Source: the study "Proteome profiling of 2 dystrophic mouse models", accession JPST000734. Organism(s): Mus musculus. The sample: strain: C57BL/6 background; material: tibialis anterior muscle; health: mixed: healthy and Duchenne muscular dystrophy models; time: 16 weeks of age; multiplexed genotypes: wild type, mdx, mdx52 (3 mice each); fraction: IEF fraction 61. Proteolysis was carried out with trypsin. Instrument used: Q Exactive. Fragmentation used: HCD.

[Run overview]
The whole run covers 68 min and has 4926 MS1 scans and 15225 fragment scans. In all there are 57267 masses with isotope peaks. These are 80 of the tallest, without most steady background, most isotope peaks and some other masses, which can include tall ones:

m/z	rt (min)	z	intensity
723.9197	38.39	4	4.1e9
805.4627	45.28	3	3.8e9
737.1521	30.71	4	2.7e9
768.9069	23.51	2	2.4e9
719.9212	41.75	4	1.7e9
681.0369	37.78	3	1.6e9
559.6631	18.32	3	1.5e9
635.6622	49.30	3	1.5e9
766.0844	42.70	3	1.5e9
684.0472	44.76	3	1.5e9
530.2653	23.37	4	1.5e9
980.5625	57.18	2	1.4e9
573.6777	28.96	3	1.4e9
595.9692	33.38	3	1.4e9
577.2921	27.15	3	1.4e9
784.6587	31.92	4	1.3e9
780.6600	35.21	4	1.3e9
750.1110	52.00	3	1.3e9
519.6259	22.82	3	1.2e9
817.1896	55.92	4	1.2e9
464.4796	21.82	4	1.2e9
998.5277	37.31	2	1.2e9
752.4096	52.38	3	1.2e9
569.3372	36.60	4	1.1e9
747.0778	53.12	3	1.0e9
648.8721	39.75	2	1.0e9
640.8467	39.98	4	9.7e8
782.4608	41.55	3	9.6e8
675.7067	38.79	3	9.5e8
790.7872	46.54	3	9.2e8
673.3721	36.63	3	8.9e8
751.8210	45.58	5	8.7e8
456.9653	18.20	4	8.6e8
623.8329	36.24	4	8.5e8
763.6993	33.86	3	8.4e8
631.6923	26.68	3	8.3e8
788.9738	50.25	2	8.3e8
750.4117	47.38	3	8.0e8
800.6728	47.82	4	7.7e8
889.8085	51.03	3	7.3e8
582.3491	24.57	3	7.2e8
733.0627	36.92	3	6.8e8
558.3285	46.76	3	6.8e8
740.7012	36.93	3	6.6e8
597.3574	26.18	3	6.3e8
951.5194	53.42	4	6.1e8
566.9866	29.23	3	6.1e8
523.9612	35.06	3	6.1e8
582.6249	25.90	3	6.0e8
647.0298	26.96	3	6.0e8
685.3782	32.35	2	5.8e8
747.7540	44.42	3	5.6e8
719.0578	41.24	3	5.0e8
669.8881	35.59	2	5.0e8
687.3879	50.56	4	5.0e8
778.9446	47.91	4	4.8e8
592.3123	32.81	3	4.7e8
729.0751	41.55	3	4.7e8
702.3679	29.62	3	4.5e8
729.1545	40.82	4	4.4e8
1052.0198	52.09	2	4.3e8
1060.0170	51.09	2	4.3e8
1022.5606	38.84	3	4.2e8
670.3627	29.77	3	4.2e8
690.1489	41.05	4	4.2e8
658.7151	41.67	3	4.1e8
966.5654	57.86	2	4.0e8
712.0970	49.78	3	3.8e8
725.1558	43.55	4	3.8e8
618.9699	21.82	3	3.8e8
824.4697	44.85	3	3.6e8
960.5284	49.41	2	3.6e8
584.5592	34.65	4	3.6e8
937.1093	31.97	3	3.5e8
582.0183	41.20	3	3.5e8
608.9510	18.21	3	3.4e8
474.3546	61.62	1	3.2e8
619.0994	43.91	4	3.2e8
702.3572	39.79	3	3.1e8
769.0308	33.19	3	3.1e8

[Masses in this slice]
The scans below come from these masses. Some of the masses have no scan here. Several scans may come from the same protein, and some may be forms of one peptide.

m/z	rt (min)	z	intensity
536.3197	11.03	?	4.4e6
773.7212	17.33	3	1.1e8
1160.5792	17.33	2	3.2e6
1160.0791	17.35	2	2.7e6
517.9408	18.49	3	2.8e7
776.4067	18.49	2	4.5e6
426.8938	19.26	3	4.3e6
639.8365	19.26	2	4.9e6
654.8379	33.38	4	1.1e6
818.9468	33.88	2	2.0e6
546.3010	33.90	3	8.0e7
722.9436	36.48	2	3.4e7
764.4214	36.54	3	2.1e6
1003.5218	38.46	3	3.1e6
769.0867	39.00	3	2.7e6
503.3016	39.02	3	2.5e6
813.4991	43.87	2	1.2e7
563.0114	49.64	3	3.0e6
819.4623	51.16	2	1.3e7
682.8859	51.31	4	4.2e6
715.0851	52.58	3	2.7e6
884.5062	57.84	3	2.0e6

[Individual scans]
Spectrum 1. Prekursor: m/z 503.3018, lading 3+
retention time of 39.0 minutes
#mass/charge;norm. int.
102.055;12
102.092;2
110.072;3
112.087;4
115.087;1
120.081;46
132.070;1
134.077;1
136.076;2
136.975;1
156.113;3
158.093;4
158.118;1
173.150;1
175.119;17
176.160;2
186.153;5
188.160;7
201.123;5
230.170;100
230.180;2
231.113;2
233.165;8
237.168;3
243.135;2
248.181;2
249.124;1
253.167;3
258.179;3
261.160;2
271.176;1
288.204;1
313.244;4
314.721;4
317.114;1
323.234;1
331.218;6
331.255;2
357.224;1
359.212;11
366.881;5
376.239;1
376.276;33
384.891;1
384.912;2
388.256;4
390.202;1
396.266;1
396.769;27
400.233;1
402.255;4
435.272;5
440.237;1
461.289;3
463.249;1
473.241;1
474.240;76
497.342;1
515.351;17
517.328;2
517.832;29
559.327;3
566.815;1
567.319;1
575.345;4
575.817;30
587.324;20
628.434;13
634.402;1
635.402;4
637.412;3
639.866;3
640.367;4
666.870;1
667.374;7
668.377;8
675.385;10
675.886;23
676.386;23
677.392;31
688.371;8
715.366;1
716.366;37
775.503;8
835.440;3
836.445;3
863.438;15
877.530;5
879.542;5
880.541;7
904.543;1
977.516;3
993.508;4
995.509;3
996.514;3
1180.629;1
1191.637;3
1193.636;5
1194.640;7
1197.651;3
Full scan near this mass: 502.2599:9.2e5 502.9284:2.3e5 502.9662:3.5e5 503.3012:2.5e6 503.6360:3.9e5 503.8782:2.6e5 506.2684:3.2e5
Peak identities: 376.276 (y1 +K[TMT6plex]), 323.234 (y3++ +IR), 396.769 (y4++ +F), 461.289 (y5++ +E), 517.832 (y6++ +I), 575.345 (y7++ +D), 359.212 (b1 +[TMT6plex]-E), 474.240 (b2 +D), 587.324 (b3 +I), 716.366 (b4 +E), 863.438 (b5 +F), 566.815 (b7++ +IR), 515.351 (y2-NH3), 258.179 (y2-NH3++), 628.434 (y3-NH3), 314.721 (y3-NH3++), 775.503 (y4-NH3), 388.256 (y4-NH3++), 904.543 (y5-NH3), 331.218 (a1), 559.327 (a3), 688.371 (a4), 835.440 (a5), 233.165 (int. FI-CO), 243.135 (int. IE), 261.160 (int. FI), 390.202 (int. IEF), 102.055 (imm. E), 112.087 (imm. R-NH3), 120.081 (imm. F), 230.170 (intact tag), 567.319 (b7++ isotope), 836.445 (a5 isotope)
Proposed sequence: [TMT6plex]-EDIEFIRK[TMT6plex]
How sure: 99%
Other contenders: none found

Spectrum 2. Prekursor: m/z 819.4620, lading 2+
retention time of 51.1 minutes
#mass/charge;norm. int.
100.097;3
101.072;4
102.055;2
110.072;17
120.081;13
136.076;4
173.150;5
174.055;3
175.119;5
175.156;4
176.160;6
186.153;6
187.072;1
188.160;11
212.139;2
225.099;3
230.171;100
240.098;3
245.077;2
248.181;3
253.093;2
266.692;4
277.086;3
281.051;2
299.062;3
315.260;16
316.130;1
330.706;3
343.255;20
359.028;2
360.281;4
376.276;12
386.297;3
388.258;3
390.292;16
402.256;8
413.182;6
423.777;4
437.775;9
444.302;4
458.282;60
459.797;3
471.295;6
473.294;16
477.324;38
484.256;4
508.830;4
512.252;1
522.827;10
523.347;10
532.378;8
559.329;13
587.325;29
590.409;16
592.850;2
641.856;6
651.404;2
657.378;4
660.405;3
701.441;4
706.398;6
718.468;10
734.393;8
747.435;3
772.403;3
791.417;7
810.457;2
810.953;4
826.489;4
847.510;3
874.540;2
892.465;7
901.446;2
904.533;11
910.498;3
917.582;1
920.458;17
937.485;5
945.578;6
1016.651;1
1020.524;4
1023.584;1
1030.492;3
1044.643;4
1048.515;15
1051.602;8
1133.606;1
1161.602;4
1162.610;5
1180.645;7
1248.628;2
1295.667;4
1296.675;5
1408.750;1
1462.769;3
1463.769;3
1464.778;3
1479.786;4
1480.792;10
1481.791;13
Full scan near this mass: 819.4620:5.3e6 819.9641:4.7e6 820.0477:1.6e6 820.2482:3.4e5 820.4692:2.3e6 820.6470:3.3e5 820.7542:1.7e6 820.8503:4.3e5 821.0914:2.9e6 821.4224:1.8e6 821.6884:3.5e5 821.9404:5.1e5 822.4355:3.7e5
Peak identities: no assignments
Proposed sequence: none found

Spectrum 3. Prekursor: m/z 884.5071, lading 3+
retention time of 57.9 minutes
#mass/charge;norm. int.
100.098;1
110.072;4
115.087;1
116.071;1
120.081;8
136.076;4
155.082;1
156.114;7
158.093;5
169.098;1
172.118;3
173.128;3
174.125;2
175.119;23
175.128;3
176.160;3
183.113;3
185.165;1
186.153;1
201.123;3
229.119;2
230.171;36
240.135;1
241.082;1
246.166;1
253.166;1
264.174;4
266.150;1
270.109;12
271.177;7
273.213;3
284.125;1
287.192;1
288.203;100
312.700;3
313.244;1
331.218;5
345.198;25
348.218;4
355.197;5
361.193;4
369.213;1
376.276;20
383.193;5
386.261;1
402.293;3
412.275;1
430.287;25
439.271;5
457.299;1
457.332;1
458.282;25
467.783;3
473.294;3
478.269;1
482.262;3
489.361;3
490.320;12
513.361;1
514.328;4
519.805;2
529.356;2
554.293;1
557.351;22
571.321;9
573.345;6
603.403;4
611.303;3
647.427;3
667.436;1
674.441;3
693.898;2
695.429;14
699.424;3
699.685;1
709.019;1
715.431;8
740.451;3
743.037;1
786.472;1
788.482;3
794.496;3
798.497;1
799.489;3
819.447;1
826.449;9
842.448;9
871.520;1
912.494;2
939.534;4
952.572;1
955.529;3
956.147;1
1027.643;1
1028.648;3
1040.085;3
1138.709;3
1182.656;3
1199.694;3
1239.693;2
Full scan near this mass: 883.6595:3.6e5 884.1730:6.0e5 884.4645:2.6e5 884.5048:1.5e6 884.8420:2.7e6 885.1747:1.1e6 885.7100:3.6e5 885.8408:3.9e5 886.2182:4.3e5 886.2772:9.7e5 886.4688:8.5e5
Peak identities: 175.119 (y1 +R), 288.203 (y2 +I), 571.321 (y5 +PAD), 1027.643 (y7 +K[TMT6plex]V), 514.328 (y7++), 1199.694 (y9 +GD), 345.198 (b1 +[TMT6plex]-D), 458.282 (b2 +I), 557.351 (b3 +V), 842.448 (b6 +P[Oxidation]GD), 955.529 (b7 +I), 1182.656 (b19++), 158.093 (y1-NH3), 271.177 (y2-NH3), 554.293 (y5-NH3), 430.287 (a2), 529.356 (a3), 169.098 (int. PA), 201.123 (int. DI-CO), 229.119 (int. DI), 284.125 (int. PAD), 383.193 (int. VPAD), 457.332 (int. K[TMT6plex]V), 473.294 (int. DK[TMT6plex]), 230.171 (intact tag)
Proposed sequence: [TMT6plex]-DIVP[Oxidation]GDIVEVAVGDK[TMT6plex]VPADIR
How sure: 50%
Other contenders: [TMT6plex]-DIVP[Oxidation]GDIVEVAVGDK[TMT6plex]VPADLR (15%)
Leucine and isoleucine cannot be told apart here.

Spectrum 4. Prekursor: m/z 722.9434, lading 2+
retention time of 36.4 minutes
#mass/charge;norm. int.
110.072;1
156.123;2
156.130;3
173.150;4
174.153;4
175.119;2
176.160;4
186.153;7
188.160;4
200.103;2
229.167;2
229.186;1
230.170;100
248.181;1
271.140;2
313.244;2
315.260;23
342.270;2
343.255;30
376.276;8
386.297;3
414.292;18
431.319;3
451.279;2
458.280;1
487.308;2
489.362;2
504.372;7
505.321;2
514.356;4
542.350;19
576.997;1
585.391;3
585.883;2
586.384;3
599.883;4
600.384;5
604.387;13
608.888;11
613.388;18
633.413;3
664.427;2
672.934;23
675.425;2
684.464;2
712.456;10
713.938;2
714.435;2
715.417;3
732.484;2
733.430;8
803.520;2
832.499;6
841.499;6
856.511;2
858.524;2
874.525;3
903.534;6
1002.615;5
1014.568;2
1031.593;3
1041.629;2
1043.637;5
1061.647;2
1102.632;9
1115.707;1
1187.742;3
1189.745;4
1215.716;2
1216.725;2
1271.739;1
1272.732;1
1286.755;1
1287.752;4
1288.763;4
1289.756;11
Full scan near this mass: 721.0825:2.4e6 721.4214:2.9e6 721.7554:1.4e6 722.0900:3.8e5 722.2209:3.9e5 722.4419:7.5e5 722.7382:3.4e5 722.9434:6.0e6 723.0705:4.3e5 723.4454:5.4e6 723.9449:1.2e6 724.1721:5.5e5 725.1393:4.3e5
Peak identities: 376.276 (y1 +K[TMT6plex]), 604.387 (y2 +K[Succinyl]), 733.430 (y3 +E), 832.499 (y4 +V), 903.534 (y5 +A), 1031.593 (y6 +Q), 1102.632 (y7 +A), 343.255 (b1 +[TMT6plex]-I), 414.292 (b2 +A), 542.350 (b3 +Q), 613.388 (b4 +A), 712.456 (b5 +V), 841.499 (b6 +E), 715.417 (y3-H2O), 1014.568 (y6-NH3), 315.260 (a1), 386.297 (a2), 514.356 (a3), 585.391 (a4), 684.464 (a5), 713.938 (precursor-H2O++), 714.435 (precursor-NH3++), 200.103 (int. AQ), 271.140 (int. AQA), 230.170 (intact tag)
Proposed sequence: [TMT6plex]-IAQAVEK[Succinyl]K[TMT6plex]
How sure: 90%
Other contenders: none found

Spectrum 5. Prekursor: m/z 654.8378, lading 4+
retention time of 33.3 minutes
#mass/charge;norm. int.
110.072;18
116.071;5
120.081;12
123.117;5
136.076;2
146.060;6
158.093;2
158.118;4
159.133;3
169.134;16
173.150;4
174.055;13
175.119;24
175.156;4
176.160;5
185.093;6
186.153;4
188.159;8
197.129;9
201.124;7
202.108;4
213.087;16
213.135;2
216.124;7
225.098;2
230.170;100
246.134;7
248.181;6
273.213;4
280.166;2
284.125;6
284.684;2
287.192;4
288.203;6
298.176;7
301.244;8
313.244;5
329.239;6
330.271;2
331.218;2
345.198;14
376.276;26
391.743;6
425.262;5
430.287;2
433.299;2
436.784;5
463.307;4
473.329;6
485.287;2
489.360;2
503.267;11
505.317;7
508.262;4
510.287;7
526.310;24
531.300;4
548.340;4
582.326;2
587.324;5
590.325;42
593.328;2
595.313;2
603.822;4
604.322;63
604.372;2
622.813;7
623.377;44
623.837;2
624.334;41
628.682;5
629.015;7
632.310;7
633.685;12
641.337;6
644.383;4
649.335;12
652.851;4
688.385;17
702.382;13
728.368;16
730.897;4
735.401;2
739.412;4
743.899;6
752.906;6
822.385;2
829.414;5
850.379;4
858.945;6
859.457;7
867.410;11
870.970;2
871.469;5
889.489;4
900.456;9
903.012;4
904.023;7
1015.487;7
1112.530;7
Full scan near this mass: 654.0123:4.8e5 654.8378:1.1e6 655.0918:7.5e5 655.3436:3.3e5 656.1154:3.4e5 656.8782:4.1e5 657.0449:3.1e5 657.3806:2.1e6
Peak identities: 175.119 (y1 +R), 288.203 (y2 +L), 425.262 (y3 +H), 213.135 (y3++), 526.310 (y4 +T), 641.337 (y5 +D), 728.368 (y6 +S), 829.414 (y7 +T), 900.456 (y8 +A), 1015.487 (y9 +D), 1112.530 (y10 +P), 287.192 (b1 +[TMT6plex]-G), 503.267 (b3 +SE), 632.310 (b4 +E), 850.379 (b5 +W[Dioxidation]), 604.322 (b6++ +K[TMT6plex]), 652.851 (b7++ +P), 702.382 (b8++ +V), 752.906 (b9++ +T), 858.945 (b11++ +PD), 158.093 (y1-NH3), 595.313 (b6-H2O++), 743.899 (b9-H2O++), 822.385 (a5), 280.166 (int. PVT-H2O), 284.125 (int. PDA), 298.176 (int. PVT), 110.072 (imm. H), 230.170 (intact tag)
Proposed sequence: [TMT6plex]-GSEEW[Dioxidation]K[TMT6plex]PVTPDATSDTHLR
How sure: 90%
Other contenders: none found

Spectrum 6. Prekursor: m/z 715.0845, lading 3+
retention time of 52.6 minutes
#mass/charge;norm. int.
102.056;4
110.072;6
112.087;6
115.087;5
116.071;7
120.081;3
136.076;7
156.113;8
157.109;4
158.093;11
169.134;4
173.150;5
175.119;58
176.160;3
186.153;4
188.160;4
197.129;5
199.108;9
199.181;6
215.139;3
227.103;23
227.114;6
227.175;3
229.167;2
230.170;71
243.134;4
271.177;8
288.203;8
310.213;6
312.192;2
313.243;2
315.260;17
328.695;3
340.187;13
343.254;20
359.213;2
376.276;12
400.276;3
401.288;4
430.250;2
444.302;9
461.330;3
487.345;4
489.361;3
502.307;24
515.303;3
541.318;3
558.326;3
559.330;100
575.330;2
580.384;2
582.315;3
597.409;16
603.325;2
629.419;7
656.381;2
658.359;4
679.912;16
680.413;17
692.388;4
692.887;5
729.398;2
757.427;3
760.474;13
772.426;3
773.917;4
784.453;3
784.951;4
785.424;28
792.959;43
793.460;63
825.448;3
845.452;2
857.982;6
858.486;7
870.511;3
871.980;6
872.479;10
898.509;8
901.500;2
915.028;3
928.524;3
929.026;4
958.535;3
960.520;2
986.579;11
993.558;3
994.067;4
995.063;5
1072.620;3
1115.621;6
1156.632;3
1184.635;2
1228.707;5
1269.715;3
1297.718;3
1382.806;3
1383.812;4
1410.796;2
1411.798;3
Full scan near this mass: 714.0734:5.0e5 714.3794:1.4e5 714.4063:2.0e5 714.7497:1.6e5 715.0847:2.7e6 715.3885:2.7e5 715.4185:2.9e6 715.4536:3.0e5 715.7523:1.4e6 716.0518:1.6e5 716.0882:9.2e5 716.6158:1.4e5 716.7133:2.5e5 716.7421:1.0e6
Peak identities: 175.119 (y1 +R), 288.203 (y2 +L), 401.288 (y3 +I), 597.409 (y5 +PV), 760.474 (y6 +Y), 502.307 (y8++ +SR), 679.912 (y11++ +ILE), 792.959 (y13++ +PE), 343.254 (b1 +[TMT6plex]-I), 444.302 (b2 +T), 559.330 (b3 +D), 656.381 (b4 +P), 785.424 (b5 +E), 898.509 (b6 +I), 692.388 (b10++), 773.917 (b11++ +Y), 871.980 (b13++ +PV), 928.524 (b14++ +I), 157.109 (y1-H2O), 158.093 (y1-NH3), 271.177 (y2-NH3), 580.384 (y5-NH3), 986.579 (y8-NH3), 1115.621 (y9-NH3), 1228.707 (y10-NH3), 784.453 (y13-NH3++), 541.318 (b3-H2O), 315.260 (a1), 757.427 (a5), 870.511 (a6), 169.134 (int. PV-CO), 197.129 (int. PV), 199.108 (int. PE-CO), 199.181 (int. IL-CO), 215.139 (int. EI-CO), 227.103 (int. PE), 227.175 (int. IL), 243.134 (int. EI), 310.213 (int. PVI), 340.187 (int. PEI), 582.315 (int. PEILE), 102.056 (imm. E), 112.087 (imm. R-NH3), 136.076 (imm. Y), 230.170 (intact tag), 680.413 (y11++ isotope), 692.887 (b10++ isotope), 784.951 (y13-NH3++ isotope), 793.460 (y13++ isotope), 872.479 (b13++ isotope), 929.026 (b14++ isotope)
Proposed sequence: [TMT6plex]-ITDPEILESRYPVILR
How sure: 99%
Other contenders: none found

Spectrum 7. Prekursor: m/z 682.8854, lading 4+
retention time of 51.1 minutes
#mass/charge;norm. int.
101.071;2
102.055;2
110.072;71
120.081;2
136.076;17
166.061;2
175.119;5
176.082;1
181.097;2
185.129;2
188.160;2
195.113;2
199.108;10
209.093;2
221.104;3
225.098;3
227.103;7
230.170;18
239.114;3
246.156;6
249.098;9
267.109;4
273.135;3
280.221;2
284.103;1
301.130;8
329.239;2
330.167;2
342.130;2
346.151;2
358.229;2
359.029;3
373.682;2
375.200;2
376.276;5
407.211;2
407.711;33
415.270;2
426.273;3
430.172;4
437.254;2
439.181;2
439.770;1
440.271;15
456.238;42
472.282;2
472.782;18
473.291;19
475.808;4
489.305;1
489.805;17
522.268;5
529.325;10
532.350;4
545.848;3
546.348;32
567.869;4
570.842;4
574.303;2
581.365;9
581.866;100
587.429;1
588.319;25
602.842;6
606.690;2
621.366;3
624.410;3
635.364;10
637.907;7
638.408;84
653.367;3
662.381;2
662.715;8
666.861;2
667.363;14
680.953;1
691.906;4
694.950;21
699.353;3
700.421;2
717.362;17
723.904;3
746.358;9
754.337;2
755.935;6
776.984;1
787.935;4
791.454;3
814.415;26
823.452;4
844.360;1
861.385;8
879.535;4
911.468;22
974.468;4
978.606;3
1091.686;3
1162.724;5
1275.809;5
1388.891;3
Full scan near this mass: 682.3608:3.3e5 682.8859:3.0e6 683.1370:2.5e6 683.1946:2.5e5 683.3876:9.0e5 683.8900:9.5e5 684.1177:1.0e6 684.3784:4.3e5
Peak identities: 376.276 (y1 +K[TMT6plex]), 473.291 (y2 +D[Dehydrated]), 588.319 (y3 +D), 717.362 (y4 +E), 814.415 (y5 +P), 407.711 (y5++), 911.468 (y6 +P), 456.238 (y6++), 587.429 (b1 +[TMT6plex]-K[TMT6plex]), 879.535 (b3 +YE), 440.271 (b3++), 978.606 (b4 +V), 489.805 (b4++), 1091.686 (b5 +L), 546.348 (b5++), 1162.724 (b6 +A), 581.866 (b6++), 1275.809 (b7 +L), 638.408 (b7++), 1388.891 (b8 +L), 694.950 (b8++), 606.690 (b11+++ +YHE), 699.353 (y4-H2O), 185.129 (int. LA), 195.113 (int. PP), 199.108 (int. EP-CO), 209.093 (int. EP-H2O), 227.103 (int. EP), 239.114 (int. HE-CO), 249.098 (int. HE-H2O), 267.109 (int. HE), 273.135 (int. YH-CO), 301.130 (int. YH), 342.130 (int. PED), 430.172 (int. YHE), 439.181 (int. PPED), 102.055 (imm. E), 110.072 (imm. H), 136.076 (imm. Y), 230.170 (intact tag)
Proposed sequence: [TMT6plex]-K[TMT6plex]YEVLALLYHEPPEDD[Dehydrated]K[TMT6plex]
How sure: 90%
Other contenders: none found

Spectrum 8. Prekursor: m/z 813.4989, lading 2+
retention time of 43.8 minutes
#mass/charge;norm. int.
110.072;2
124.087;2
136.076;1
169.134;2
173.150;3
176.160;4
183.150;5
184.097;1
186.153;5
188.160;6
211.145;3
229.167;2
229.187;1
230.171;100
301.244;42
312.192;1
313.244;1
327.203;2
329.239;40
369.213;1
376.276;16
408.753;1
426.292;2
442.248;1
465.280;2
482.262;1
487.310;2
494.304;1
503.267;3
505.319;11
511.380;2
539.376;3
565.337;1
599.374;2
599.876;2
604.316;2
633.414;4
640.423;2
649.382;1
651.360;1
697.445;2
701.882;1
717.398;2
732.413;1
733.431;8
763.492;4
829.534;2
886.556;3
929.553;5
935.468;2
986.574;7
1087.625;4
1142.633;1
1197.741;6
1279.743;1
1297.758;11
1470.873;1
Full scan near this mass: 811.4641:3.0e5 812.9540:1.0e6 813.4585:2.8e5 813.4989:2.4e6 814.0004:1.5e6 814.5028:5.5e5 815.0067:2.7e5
Peak identities: 376.276 (y1 +K[TMT6plex]), 505.319 (y2 +E), 733.431 (y3 +K[Succinyl]), 929.553 (y5 +PV), 465.280 (y5++), 986.574 (y6 +G), 1087.625 (y7 +T), 1297.758 (y9 +PL), 649.382 (y9++), 329.239 (b1 +[TMT6plex]-V), 426.292 (b2 +P), 539.376 (b3 +L), 640.423 (b4 +T), 697.445 (b5 +G), 487.310 (y2-H2O), 1279.743 (y9-H2O), 301.244 (a1), 511.380 (a3), 183.150 (int. PL-CO), 211.145 (int. PL), 312.192 (int. PLT), 369.213 (int. PLTG), 482.262 (int. GPVK[Succinyl]), 565.337 (int. PLTGPV), 230.171 (intact tag)
Proposed sequence: [TMT6plex]-VPLTGPVK[Succinyl]EK[TMT6plex]
How sure: 90%
Other contenders: none found

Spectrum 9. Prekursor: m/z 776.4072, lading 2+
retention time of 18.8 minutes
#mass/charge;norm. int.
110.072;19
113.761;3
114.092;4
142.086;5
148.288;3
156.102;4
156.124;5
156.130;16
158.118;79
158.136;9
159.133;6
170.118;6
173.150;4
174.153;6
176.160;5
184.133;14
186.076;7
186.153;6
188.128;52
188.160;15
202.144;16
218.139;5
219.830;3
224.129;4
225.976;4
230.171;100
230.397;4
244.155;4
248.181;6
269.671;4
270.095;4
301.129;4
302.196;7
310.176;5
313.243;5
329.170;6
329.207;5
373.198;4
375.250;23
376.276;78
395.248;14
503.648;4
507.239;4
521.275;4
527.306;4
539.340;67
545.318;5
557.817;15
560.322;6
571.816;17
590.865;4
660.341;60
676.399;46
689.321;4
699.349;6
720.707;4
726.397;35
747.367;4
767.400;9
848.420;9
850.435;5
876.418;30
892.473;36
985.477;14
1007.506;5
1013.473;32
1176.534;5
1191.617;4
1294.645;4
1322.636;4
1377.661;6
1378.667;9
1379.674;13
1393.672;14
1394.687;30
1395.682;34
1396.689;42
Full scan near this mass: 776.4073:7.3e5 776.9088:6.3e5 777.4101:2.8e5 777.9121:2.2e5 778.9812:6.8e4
Peak identities: 376.276 (y1 +K[TMT6plex]), 539.340 (y2 +Y), 676.399 (y3 +H), 892.473 (y5 +SE), 1007.506 (y6 +D), 545.318 (b2 +[TMT6plex]-SK[Succinyl]), 660.341 (b3 +D), 747.367 (b4 +S), 876.418 (b5 +E), 1013.473 (b6 +H), 507.239 (b6++), 1176.534 (b7 +Y), 527.306 (b2-H2O), 848.420 (a5), 985.477 (a6), 767.400 (precursor-H2O++), 110.072 (imm. H), 230.171 (intact tag)
Proposed sequence: [TMT6plex]-SK[Succinyl]DSEHYK[TMT6plex]
How sure: 90%
Other contenders: none found

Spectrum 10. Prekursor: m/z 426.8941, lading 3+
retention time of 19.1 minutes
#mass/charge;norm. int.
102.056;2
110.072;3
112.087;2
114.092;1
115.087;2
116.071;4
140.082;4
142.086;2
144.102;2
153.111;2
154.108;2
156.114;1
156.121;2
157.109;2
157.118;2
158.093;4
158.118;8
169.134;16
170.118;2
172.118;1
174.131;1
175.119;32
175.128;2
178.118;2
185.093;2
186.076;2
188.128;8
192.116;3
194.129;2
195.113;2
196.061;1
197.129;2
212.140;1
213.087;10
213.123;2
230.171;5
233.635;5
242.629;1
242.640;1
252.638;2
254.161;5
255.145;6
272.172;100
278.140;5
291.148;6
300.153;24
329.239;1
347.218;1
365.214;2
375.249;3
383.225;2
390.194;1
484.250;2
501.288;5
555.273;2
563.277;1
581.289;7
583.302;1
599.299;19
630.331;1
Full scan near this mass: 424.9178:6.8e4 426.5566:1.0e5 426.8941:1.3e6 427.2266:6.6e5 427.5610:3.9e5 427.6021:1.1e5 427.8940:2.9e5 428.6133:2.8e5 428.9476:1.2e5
Peak identities: 175.119 (y1 +R), 272.172 (y2 +P), 484.250 (y4 +PD), 242.629 (y4++), 383.225 (b1 +[TMT6plex]-H[Oxidation]), 192.116 (b1++), 242.640 (b2++ +T), 599.299 (b3 +D), 300.153 (b3++), 157.109 (y1-H2O), 158.093 (y1-NH3), 254.161 (y2-H2O), 255.145 (y2-NH3), 233.635 (b2-H2O++), 581.289 (b3-H2O), 291.148 (b3-H2O++), 169.134 (int. PV-CO), 185.093 (int. DP-CO), 197.129 (int. PV), 213.087 (int. DP), 110.072 (imm. H), 112.087 (imm. R-NH3), 230.171 (intact tag)
Proposed sequence: [TMT6plex]-H[Oxidation]TDPVPDPR
How sure: 90%
Other contenders: none found

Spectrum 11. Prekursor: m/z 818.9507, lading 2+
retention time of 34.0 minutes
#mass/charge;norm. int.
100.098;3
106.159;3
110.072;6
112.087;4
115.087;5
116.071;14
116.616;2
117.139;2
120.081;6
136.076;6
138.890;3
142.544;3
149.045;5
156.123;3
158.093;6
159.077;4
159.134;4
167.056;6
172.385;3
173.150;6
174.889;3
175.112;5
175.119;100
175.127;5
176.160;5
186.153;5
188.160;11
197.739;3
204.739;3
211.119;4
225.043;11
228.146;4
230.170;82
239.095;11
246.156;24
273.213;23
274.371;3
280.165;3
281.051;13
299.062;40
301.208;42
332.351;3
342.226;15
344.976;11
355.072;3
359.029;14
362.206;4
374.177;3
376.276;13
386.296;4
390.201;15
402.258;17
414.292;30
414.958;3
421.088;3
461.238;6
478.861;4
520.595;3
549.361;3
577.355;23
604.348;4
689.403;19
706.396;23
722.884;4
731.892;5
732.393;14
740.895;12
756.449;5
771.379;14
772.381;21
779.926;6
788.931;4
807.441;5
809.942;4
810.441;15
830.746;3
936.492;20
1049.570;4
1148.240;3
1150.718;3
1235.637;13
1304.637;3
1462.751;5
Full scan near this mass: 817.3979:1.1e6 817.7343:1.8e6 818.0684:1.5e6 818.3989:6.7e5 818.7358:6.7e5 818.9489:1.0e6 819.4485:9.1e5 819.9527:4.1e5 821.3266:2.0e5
Peak identities: 175.119 (y1 +R), 402.258 (y3 +AR), 301.208 (b1 +[TMT6plex]-A), 414.292 (b2 +L), 577.355 (b3 +Y), 706.396 (b4 +E), 807.441 (b5 +T), 936.492 (b6 +E), 1049.570 (b7 +L), 1235.637 (b9 +AD), 731.892 (b11++ +AR), 158.093 (y1-NH3), 722.884 (b11-H2O++), 273.213 (a1), 386.296 (a2), 549.361 (a3), 809.942 (precursor-H2O++), 810.441 (precursor-NH3++), 228.146 (int. AR), 112.087 (imm. R-NH3), 136.076 (imm. Y), 230.170 (intact tag)
Proposed sequence: [TMT6plex]-ALYETELADARR
How sure: 99%
Other contenders: none found

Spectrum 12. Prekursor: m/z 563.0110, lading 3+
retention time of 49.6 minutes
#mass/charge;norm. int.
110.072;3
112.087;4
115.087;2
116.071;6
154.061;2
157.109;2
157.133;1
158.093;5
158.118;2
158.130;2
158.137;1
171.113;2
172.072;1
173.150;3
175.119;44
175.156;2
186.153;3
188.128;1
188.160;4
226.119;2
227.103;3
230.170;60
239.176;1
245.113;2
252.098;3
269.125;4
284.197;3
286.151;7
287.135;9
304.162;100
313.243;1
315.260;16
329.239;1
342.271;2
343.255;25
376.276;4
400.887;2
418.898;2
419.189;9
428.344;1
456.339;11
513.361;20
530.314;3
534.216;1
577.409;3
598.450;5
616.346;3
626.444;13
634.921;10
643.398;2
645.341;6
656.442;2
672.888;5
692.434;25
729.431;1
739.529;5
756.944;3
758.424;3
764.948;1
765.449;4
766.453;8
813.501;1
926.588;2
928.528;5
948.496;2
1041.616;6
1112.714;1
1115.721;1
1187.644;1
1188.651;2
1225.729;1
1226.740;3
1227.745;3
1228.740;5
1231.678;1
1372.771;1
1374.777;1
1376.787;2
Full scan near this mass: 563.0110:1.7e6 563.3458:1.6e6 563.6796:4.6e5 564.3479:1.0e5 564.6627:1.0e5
Peak identities: 175.119 (y1 +R), 304.162 (y2 +E), 419.189 (y3 +D), 534.216 (y4 +D), 948.496 (y6 +GK[TMT6plex]), 1231.678 (y9 +GLL), 616.346 (y9++), 672.888 (y10++ +L), 343.255 (b1 +[TMT6plex]-I), 456.339 (b2 +L), 513.361 (b3 +G), 626.444 (b4 +L), 739.529 (b5 +L), 577.409 (b7++ +GK[TMT6plex]), 634.921 (b8++ +D), 692.434 (b9++ +D), 157.109 (y1-H2O), 158.093 (y1-NH3), 286.151 (y2-H2O), 287.135 (y2-NH3), 315.260 (a1), 428.344 (a2), 598.450 (a4), 171.113 (int. LG), 284.197 (int. LGL), 530.314 (int. GK[TMT6plex]D), 643.398 (int. LGK[TMT6plex]D), 645.341 (int. GK[TMT6plex]DD), 112.087 (imm. R-NH3), 230.170 (intact tag)
Proposed sequence: [TMT6plex]-ILGLLGK[TMT6plex]DDER
How sure: 99%
Other contenders: none found

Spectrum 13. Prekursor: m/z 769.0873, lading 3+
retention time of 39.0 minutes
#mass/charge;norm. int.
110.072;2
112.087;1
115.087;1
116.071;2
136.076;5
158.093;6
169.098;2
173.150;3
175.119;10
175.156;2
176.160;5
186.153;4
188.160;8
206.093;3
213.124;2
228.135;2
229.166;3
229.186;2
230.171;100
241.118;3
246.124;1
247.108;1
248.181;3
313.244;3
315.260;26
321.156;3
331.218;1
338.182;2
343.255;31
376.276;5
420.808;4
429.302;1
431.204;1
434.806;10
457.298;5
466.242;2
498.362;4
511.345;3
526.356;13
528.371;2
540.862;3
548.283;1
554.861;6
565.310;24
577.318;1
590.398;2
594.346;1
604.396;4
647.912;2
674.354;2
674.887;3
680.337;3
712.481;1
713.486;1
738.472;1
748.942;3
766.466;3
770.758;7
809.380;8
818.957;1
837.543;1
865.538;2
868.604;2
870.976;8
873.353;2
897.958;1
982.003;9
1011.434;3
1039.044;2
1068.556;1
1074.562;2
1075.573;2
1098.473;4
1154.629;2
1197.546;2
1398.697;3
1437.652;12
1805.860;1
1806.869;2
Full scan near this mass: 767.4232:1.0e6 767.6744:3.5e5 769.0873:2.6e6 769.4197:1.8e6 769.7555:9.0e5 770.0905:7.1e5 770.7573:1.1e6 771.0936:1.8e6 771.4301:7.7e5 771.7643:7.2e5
Peak identities: 175.119 (y1 +R), 338.182 (y2 +Y), 466.242 (y3 +Q), 565.310 (y4 +V), 680.337 (y5 +D), 809.380 (y6 +E), 1011.434 (y8 +SD), 1098.473 (y9 +S), 1197.546 (y10 +V), 1437.652 (y12 +PE[Methyl]), 897.958 (y13++ +K[TMT6plex]), 982.003 (y15++ +PA), 343.255 (b1 +[TMT6plex]-L), 511.345 (b3 +PA), 868.604 (b4 +K[TMT6plex]), 434.806 (b4++), 554.861 (b6++ +PE[Methyl]), 604.396 (b7++ +V), 647.912 (b8++ +S), 748.942 (b10++ +SD), 870.976 (b12++ +ED), 158.093 (y1-NH3), 321.156 (y2-NH3), 548.283 (y4-NH3), 315.260 (a1), 169.098 (int. PA), 213.124 (int. PE[Methyl]-CO), 228.135 (int. VQ), 241.118 (int. PE[Methyl]), 429.302 (int. AK[TMT6plex]), 526.356 (int. PAK[TMT6plex]), 766.466 (int. PAK[TMT6plex]PE[Methyl]), 865.538 (int. PAK[TMT6plex]PE[Methyl]V), 112.087 (imm. R-NH3), 136.076 (imm. Y), 230.171 (intact tag)
Proposed sequence: [TMT6plex]-LPAK[TMT6plex]PE[Methyl]VSSDEDVQYR
How sure: 90%
Other contenders: none found

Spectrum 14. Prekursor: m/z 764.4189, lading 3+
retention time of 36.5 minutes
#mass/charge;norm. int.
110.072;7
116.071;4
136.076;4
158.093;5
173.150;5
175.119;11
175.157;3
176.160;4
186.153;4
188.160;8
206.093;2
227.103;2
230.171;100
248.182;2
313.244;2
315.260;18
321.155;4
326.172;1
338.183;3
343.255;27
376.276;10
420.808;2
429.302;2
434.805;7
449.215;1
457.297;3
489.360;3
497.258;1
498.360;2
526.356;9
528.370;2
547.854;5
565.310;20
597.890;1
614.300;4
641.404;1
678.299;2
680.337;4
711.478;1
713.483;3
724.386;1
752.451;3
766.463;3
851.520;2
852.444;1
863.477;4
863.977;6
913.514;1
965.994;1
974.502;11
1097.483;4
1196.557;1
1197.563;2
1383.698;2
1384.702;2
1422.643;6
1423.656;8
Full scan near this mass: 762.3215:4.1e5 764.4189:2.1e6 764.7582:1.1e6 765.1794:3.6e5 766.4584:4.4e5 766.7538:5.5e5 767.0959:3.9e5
Against scan 13, the neutral mass is about 14.01 Da lighter. Recurring here: that scan's b1, b4++, y1, y2, y4 and y5. Shifted by that mass, divided by the ion's charge: scan 13's b6++ to 547.854, b12++ to 863.977.
Peak identities: 175.119 (y1 +R), 338.183 (y2 +Y), 565.310 (y4 +VQ), 680.337 (y5 +D), 343.255 (b1 +[TMT6plex]-L), 434.805 (b4++ +PAK[TMT6plex]), 547.854 (b6++ +PE), 863.977 (b12++), 158.093 (y1-NH3), 321.155 (y2-NH3), 449.215 (y3-NH3), 965.994 (y15-H2O++), 315.260 (a1), 326.172 (int. PEV), 526.356 (int. PAK[TMT6plex]), 752.451 (int. PAK[TMT6plex]PE), 851.520 (int. PAK[TMT6plex]PEV), 136.076 (imm. Y), 230.171 (intact tag)
Proposed sequence: [TMT6plex]-LPAK[TMT6plex]PEVSSDEDVQYR
How sure: 99%
Other contenders: none found

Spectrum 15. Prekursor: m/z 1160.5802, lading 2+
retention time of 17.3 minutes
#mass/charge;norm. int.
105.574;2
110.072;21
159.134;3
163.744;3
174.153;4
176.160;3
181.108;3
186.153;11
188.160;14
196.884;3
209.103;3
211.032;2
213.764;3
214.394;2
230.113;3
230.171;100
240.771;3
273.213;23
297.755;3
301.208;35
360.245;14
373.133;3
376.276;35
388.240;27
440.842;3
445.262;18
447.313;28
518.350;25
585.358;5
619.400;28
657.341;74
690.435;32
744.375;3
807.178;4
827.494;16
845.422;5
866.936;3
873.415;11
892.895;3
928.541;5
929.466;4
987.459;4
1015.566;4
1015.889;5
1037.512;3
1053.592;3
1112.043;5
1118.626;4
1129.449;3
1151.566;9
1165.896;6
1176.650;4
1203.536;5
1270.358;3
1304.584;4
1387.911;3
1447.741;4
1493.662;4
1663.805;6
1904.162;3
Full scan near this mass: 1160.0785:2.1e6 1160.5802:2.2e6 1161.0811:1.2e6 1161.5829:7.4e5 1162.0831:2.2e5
Peak identities: 376.276 (y1 +K[TMT6plex]), 447.313 (y2 +A), 518.350 (y3 +A), 619.400 (y4 +T), 690.435 (y5 +A), 827.494 (y6 +H), 928.541 (y7 +T), 1015.566 (y8 +S), 301.208 (b1 +[TMT6plex]-A), 388.240 (b2 +S), 445.262 (b3 +G), 657.341 (b5 +PD), 744.375 (b6 +S), 873.415 (b7 +E), 987.459 (b8 +N), 1203.536 (b10 +SE), 1304.584 (b11 +T), 892.895 (b16-NH3++), 273.213 (a1), 360.245 (a2), 845.422 (a7), 1151.566 (precursor-NH3++), 181.108 (int. HA-CO), 209.103 (int. HA), 110.072 (imm. H), 230.171 (intact tag)
Proposed sequence: [TMT6plex]-ASGPDSENSETSTHATAAK[TMT6plex] via the M+1 peak
How sure: 99%
Other contenders: none found

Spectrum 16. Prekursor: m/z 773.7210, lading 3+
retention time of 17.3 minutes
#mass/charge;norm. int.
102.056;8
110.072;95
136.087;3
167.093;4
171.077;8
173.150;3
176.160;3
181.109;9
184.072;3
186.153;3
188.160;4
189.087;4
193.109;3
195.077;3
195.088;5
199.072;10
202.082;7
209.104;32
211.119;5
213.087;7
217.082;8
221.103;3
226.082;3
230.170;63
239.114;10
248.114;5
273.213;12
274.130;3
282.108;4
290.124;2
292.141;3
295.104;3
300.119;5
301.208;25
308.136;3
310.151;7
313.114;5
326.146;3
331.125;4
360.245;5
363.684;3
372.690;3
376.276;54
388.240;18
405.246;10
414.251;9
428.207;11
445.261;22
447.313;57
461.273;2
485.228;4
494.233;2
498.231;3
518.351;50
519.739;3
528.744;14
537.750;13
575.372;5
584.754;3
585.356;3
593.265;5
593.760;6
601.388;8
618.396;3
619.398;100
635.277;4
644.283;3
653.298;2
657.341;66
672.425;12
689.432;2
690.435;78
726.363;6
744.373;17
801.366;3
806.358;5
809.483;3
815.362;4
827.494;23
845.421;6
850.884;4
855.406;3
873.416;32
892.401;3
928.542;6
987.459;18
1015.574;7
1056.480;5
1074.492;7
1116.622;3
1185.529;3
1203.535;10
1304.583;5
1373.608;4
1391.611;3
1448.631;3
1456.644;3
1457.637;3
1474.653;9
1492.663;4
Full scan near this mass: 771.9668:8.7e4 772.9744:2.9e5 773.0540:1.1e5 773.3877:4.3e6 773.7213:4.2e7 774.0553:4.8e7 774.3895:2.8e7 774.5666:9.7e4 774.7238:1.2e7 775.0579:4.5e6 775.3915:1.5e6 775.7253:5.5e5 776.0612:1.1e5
Peak identities: 376.276 (y1 +K[TMT6plex]), 447.313 (y2 +A), 518.351 (y3 +A), 619.398 (y4 +T), 690.435 (y5 +A), 827.494 (y6 +H), 414.251 (y6++), 928.542 (y7 +T), 1015.574 (y8 +S), 1116.622 (y9 +T), 301.208 (b1 +[TMT6plex]-A), 388.240 (b2 +S), 445.261 (b3 +G), 657.341 (b5 +PD), 744.373 (b6 +S), 873.416 (b7 +E), 987.459 (b8 +N), 1074.492 (b9 +S), 1203.535 (b10 +E), 1304.583 (b11 +T), 1391.611 (b12 +S), 1492.663 (b13 +T), 815.362 (b14++ +H), 850.884 (b15++ +A), 601.388 (y4-H2O), 672.425 (y5-H2O), 809.483 (y6-H2O), 405.246 (y6-H2O++), 726.363 (b6-H2O), 855.406 (b7-H2O), 1056.480 (b9-H2O), 1185.529 (b10-H2O), 1373.608 (b12-H2O), 1474.653 (b13-H2O), 806.358 (b14-H2O++), 892.401 (b16-H2O++), 273.213 (a1), 360.245 (a2), 845.421 (a7), 171.077 (int. TS-H2O), 181.109 (int. HA-CO), 184.072 (int. NS-H2O), 189.087 (int. TS), 199.072 (int. SE-H2O), 202.082 (int. NS), 209.104 (int. HA), 211.119 (int. TH-CO), 213.087 (int. PD), 217.082 (int. SE), 221.103 (int. TH-H2O), 239.114 (int. TH), 282.108 (int. PDS-H2O), 292.141 (int. THA-H2O), 300.119 (int. PDS), 308.136 (int. STH-H2O), 310.151 (int. THA), 313.114 (int. SEN-H2O), 326.146 (int. STH), 331.125 (int. SEN), 102.056 (imm. E), 110.072 (imm. H), 230.170 (intact tag)
Proposed sequence: [TMT6plex]-ASGPDSENSETSTHATAAK[TMT6plex]
How sure: 99%
Other contenders: none found

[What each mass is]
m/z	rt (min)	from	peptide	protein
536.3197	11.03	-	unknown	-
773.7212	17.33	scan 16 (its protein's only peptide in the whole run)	[TMT6plex]-ASGPDSENSETSTHATAAK[TMT6plex]	Ppp1r12b (rests on one peptide)
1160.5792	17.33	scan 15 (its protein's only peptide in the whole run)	[TMT6plex]-ASGPDSENSETSTHATAAK[TMT6plex] via the M+1 peak	Ppp1r12b (rests on one peptide)
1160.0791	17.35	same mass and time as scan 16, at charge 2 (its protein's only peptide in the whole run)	[TMT6plex]-ASGPDSENSETSTHATAAK[TMT6plex]	Ppp1r12b (rests on one peptide)
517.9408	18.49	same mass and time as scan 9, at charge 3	[TMT6plex]-SK[Succinyl]DSEHYK[TMT6plex]	Casq1
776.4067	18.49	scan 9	[TMT6plex]-SK[Succinyl]DSEHYK[TMT6plex]	Casq1
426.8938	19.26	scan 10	[TMT6plex]-H[Oxidation]TDPVPDPR	Atp2a1 (or a close relative)
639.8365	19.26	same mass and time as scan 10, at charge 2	[TMT6plex]-H[Oxidation]TDPVPDPR	Atp2a1 (or a close relative)
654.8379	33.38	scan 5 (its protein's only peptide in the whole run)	[TMT6plex]-GSEEW[Dioxidation]K[TMT6plex]PVTPDATSDTHLR	Myom3 (rests on one peptide)
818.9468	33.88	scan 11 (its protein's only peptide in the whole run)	[TMT6plex]-ALYETELADARR	Lmnb1 (rests on one peptide)
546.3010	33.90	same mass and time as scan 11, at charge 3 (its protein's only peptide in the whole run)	[TMT6plex]-ALYETELADARR	Lmnb1 (rests on one peptide)
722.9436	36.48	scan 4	[TMT6plex]-IAQAVEK[Succinyl]K[TMT6plex]	Eno3
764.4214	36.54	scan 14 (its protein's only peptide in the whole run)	[TMT6plex]-LPAK[TMT6plex]PEVSSDEDVQYR	Hadha (rests on one peptide)
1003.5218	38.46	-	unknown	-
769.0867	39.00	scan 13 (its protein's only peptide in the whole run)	[TMT6plex]-LPAK[TMT6plex]PE[Methyl]VSSDEDVQYR	Hadha (rests on one peptide)
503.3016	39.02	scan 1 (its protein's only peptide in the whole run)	[TMT6plex]-EDIEFIRK[TMT6plex]	Dars2 (rests on one peptide)
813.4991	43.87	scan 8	[TMT6plex]-VPLTGPVK[Succinyl]EK[TMT6plex]	Atp2a1
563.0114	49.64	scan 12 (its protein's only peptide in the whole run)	[TMT6plex]-ILGLLGK[TMT6plex]DDER	Ap4e1 (rests on one peptide)
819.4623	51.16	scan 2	unknown	-
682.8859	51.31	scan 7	[TMT6plex]-K[TMT6plex]YEVLALLYHEPPEDD[Dehydrated]K[TMT6plex]	Casq1
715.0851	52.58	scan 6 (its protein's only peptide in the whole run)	[TMT6plex]-ITDPEILESRYPVILR	Oplah (rests on one peptide)
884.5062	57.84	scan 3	[TMT6plex]-DIVP[Oxidation]GDIVEVAVGDK[TMT6plex]VPADIR (uncertain)	Atp2a1 (or a close relative), if the peptide is right

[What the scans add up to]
- Scans 7 and 9: 2 peptides of Calsequestrin-1 (Casq1, O09165). These scans cover residues 63-79 and 188-195 of its 405 residues.
- Scans 8 and 10: 2 peptides of Sarcoplasmic/endoplasmic reticulum calcium ATPase 1 (Atp2a1, Q8R429). These scans cover residues 190-198 and 535-544 of its 994 residues. 1 of the peptides could also come from a close relative. Scan 3 may belong here too.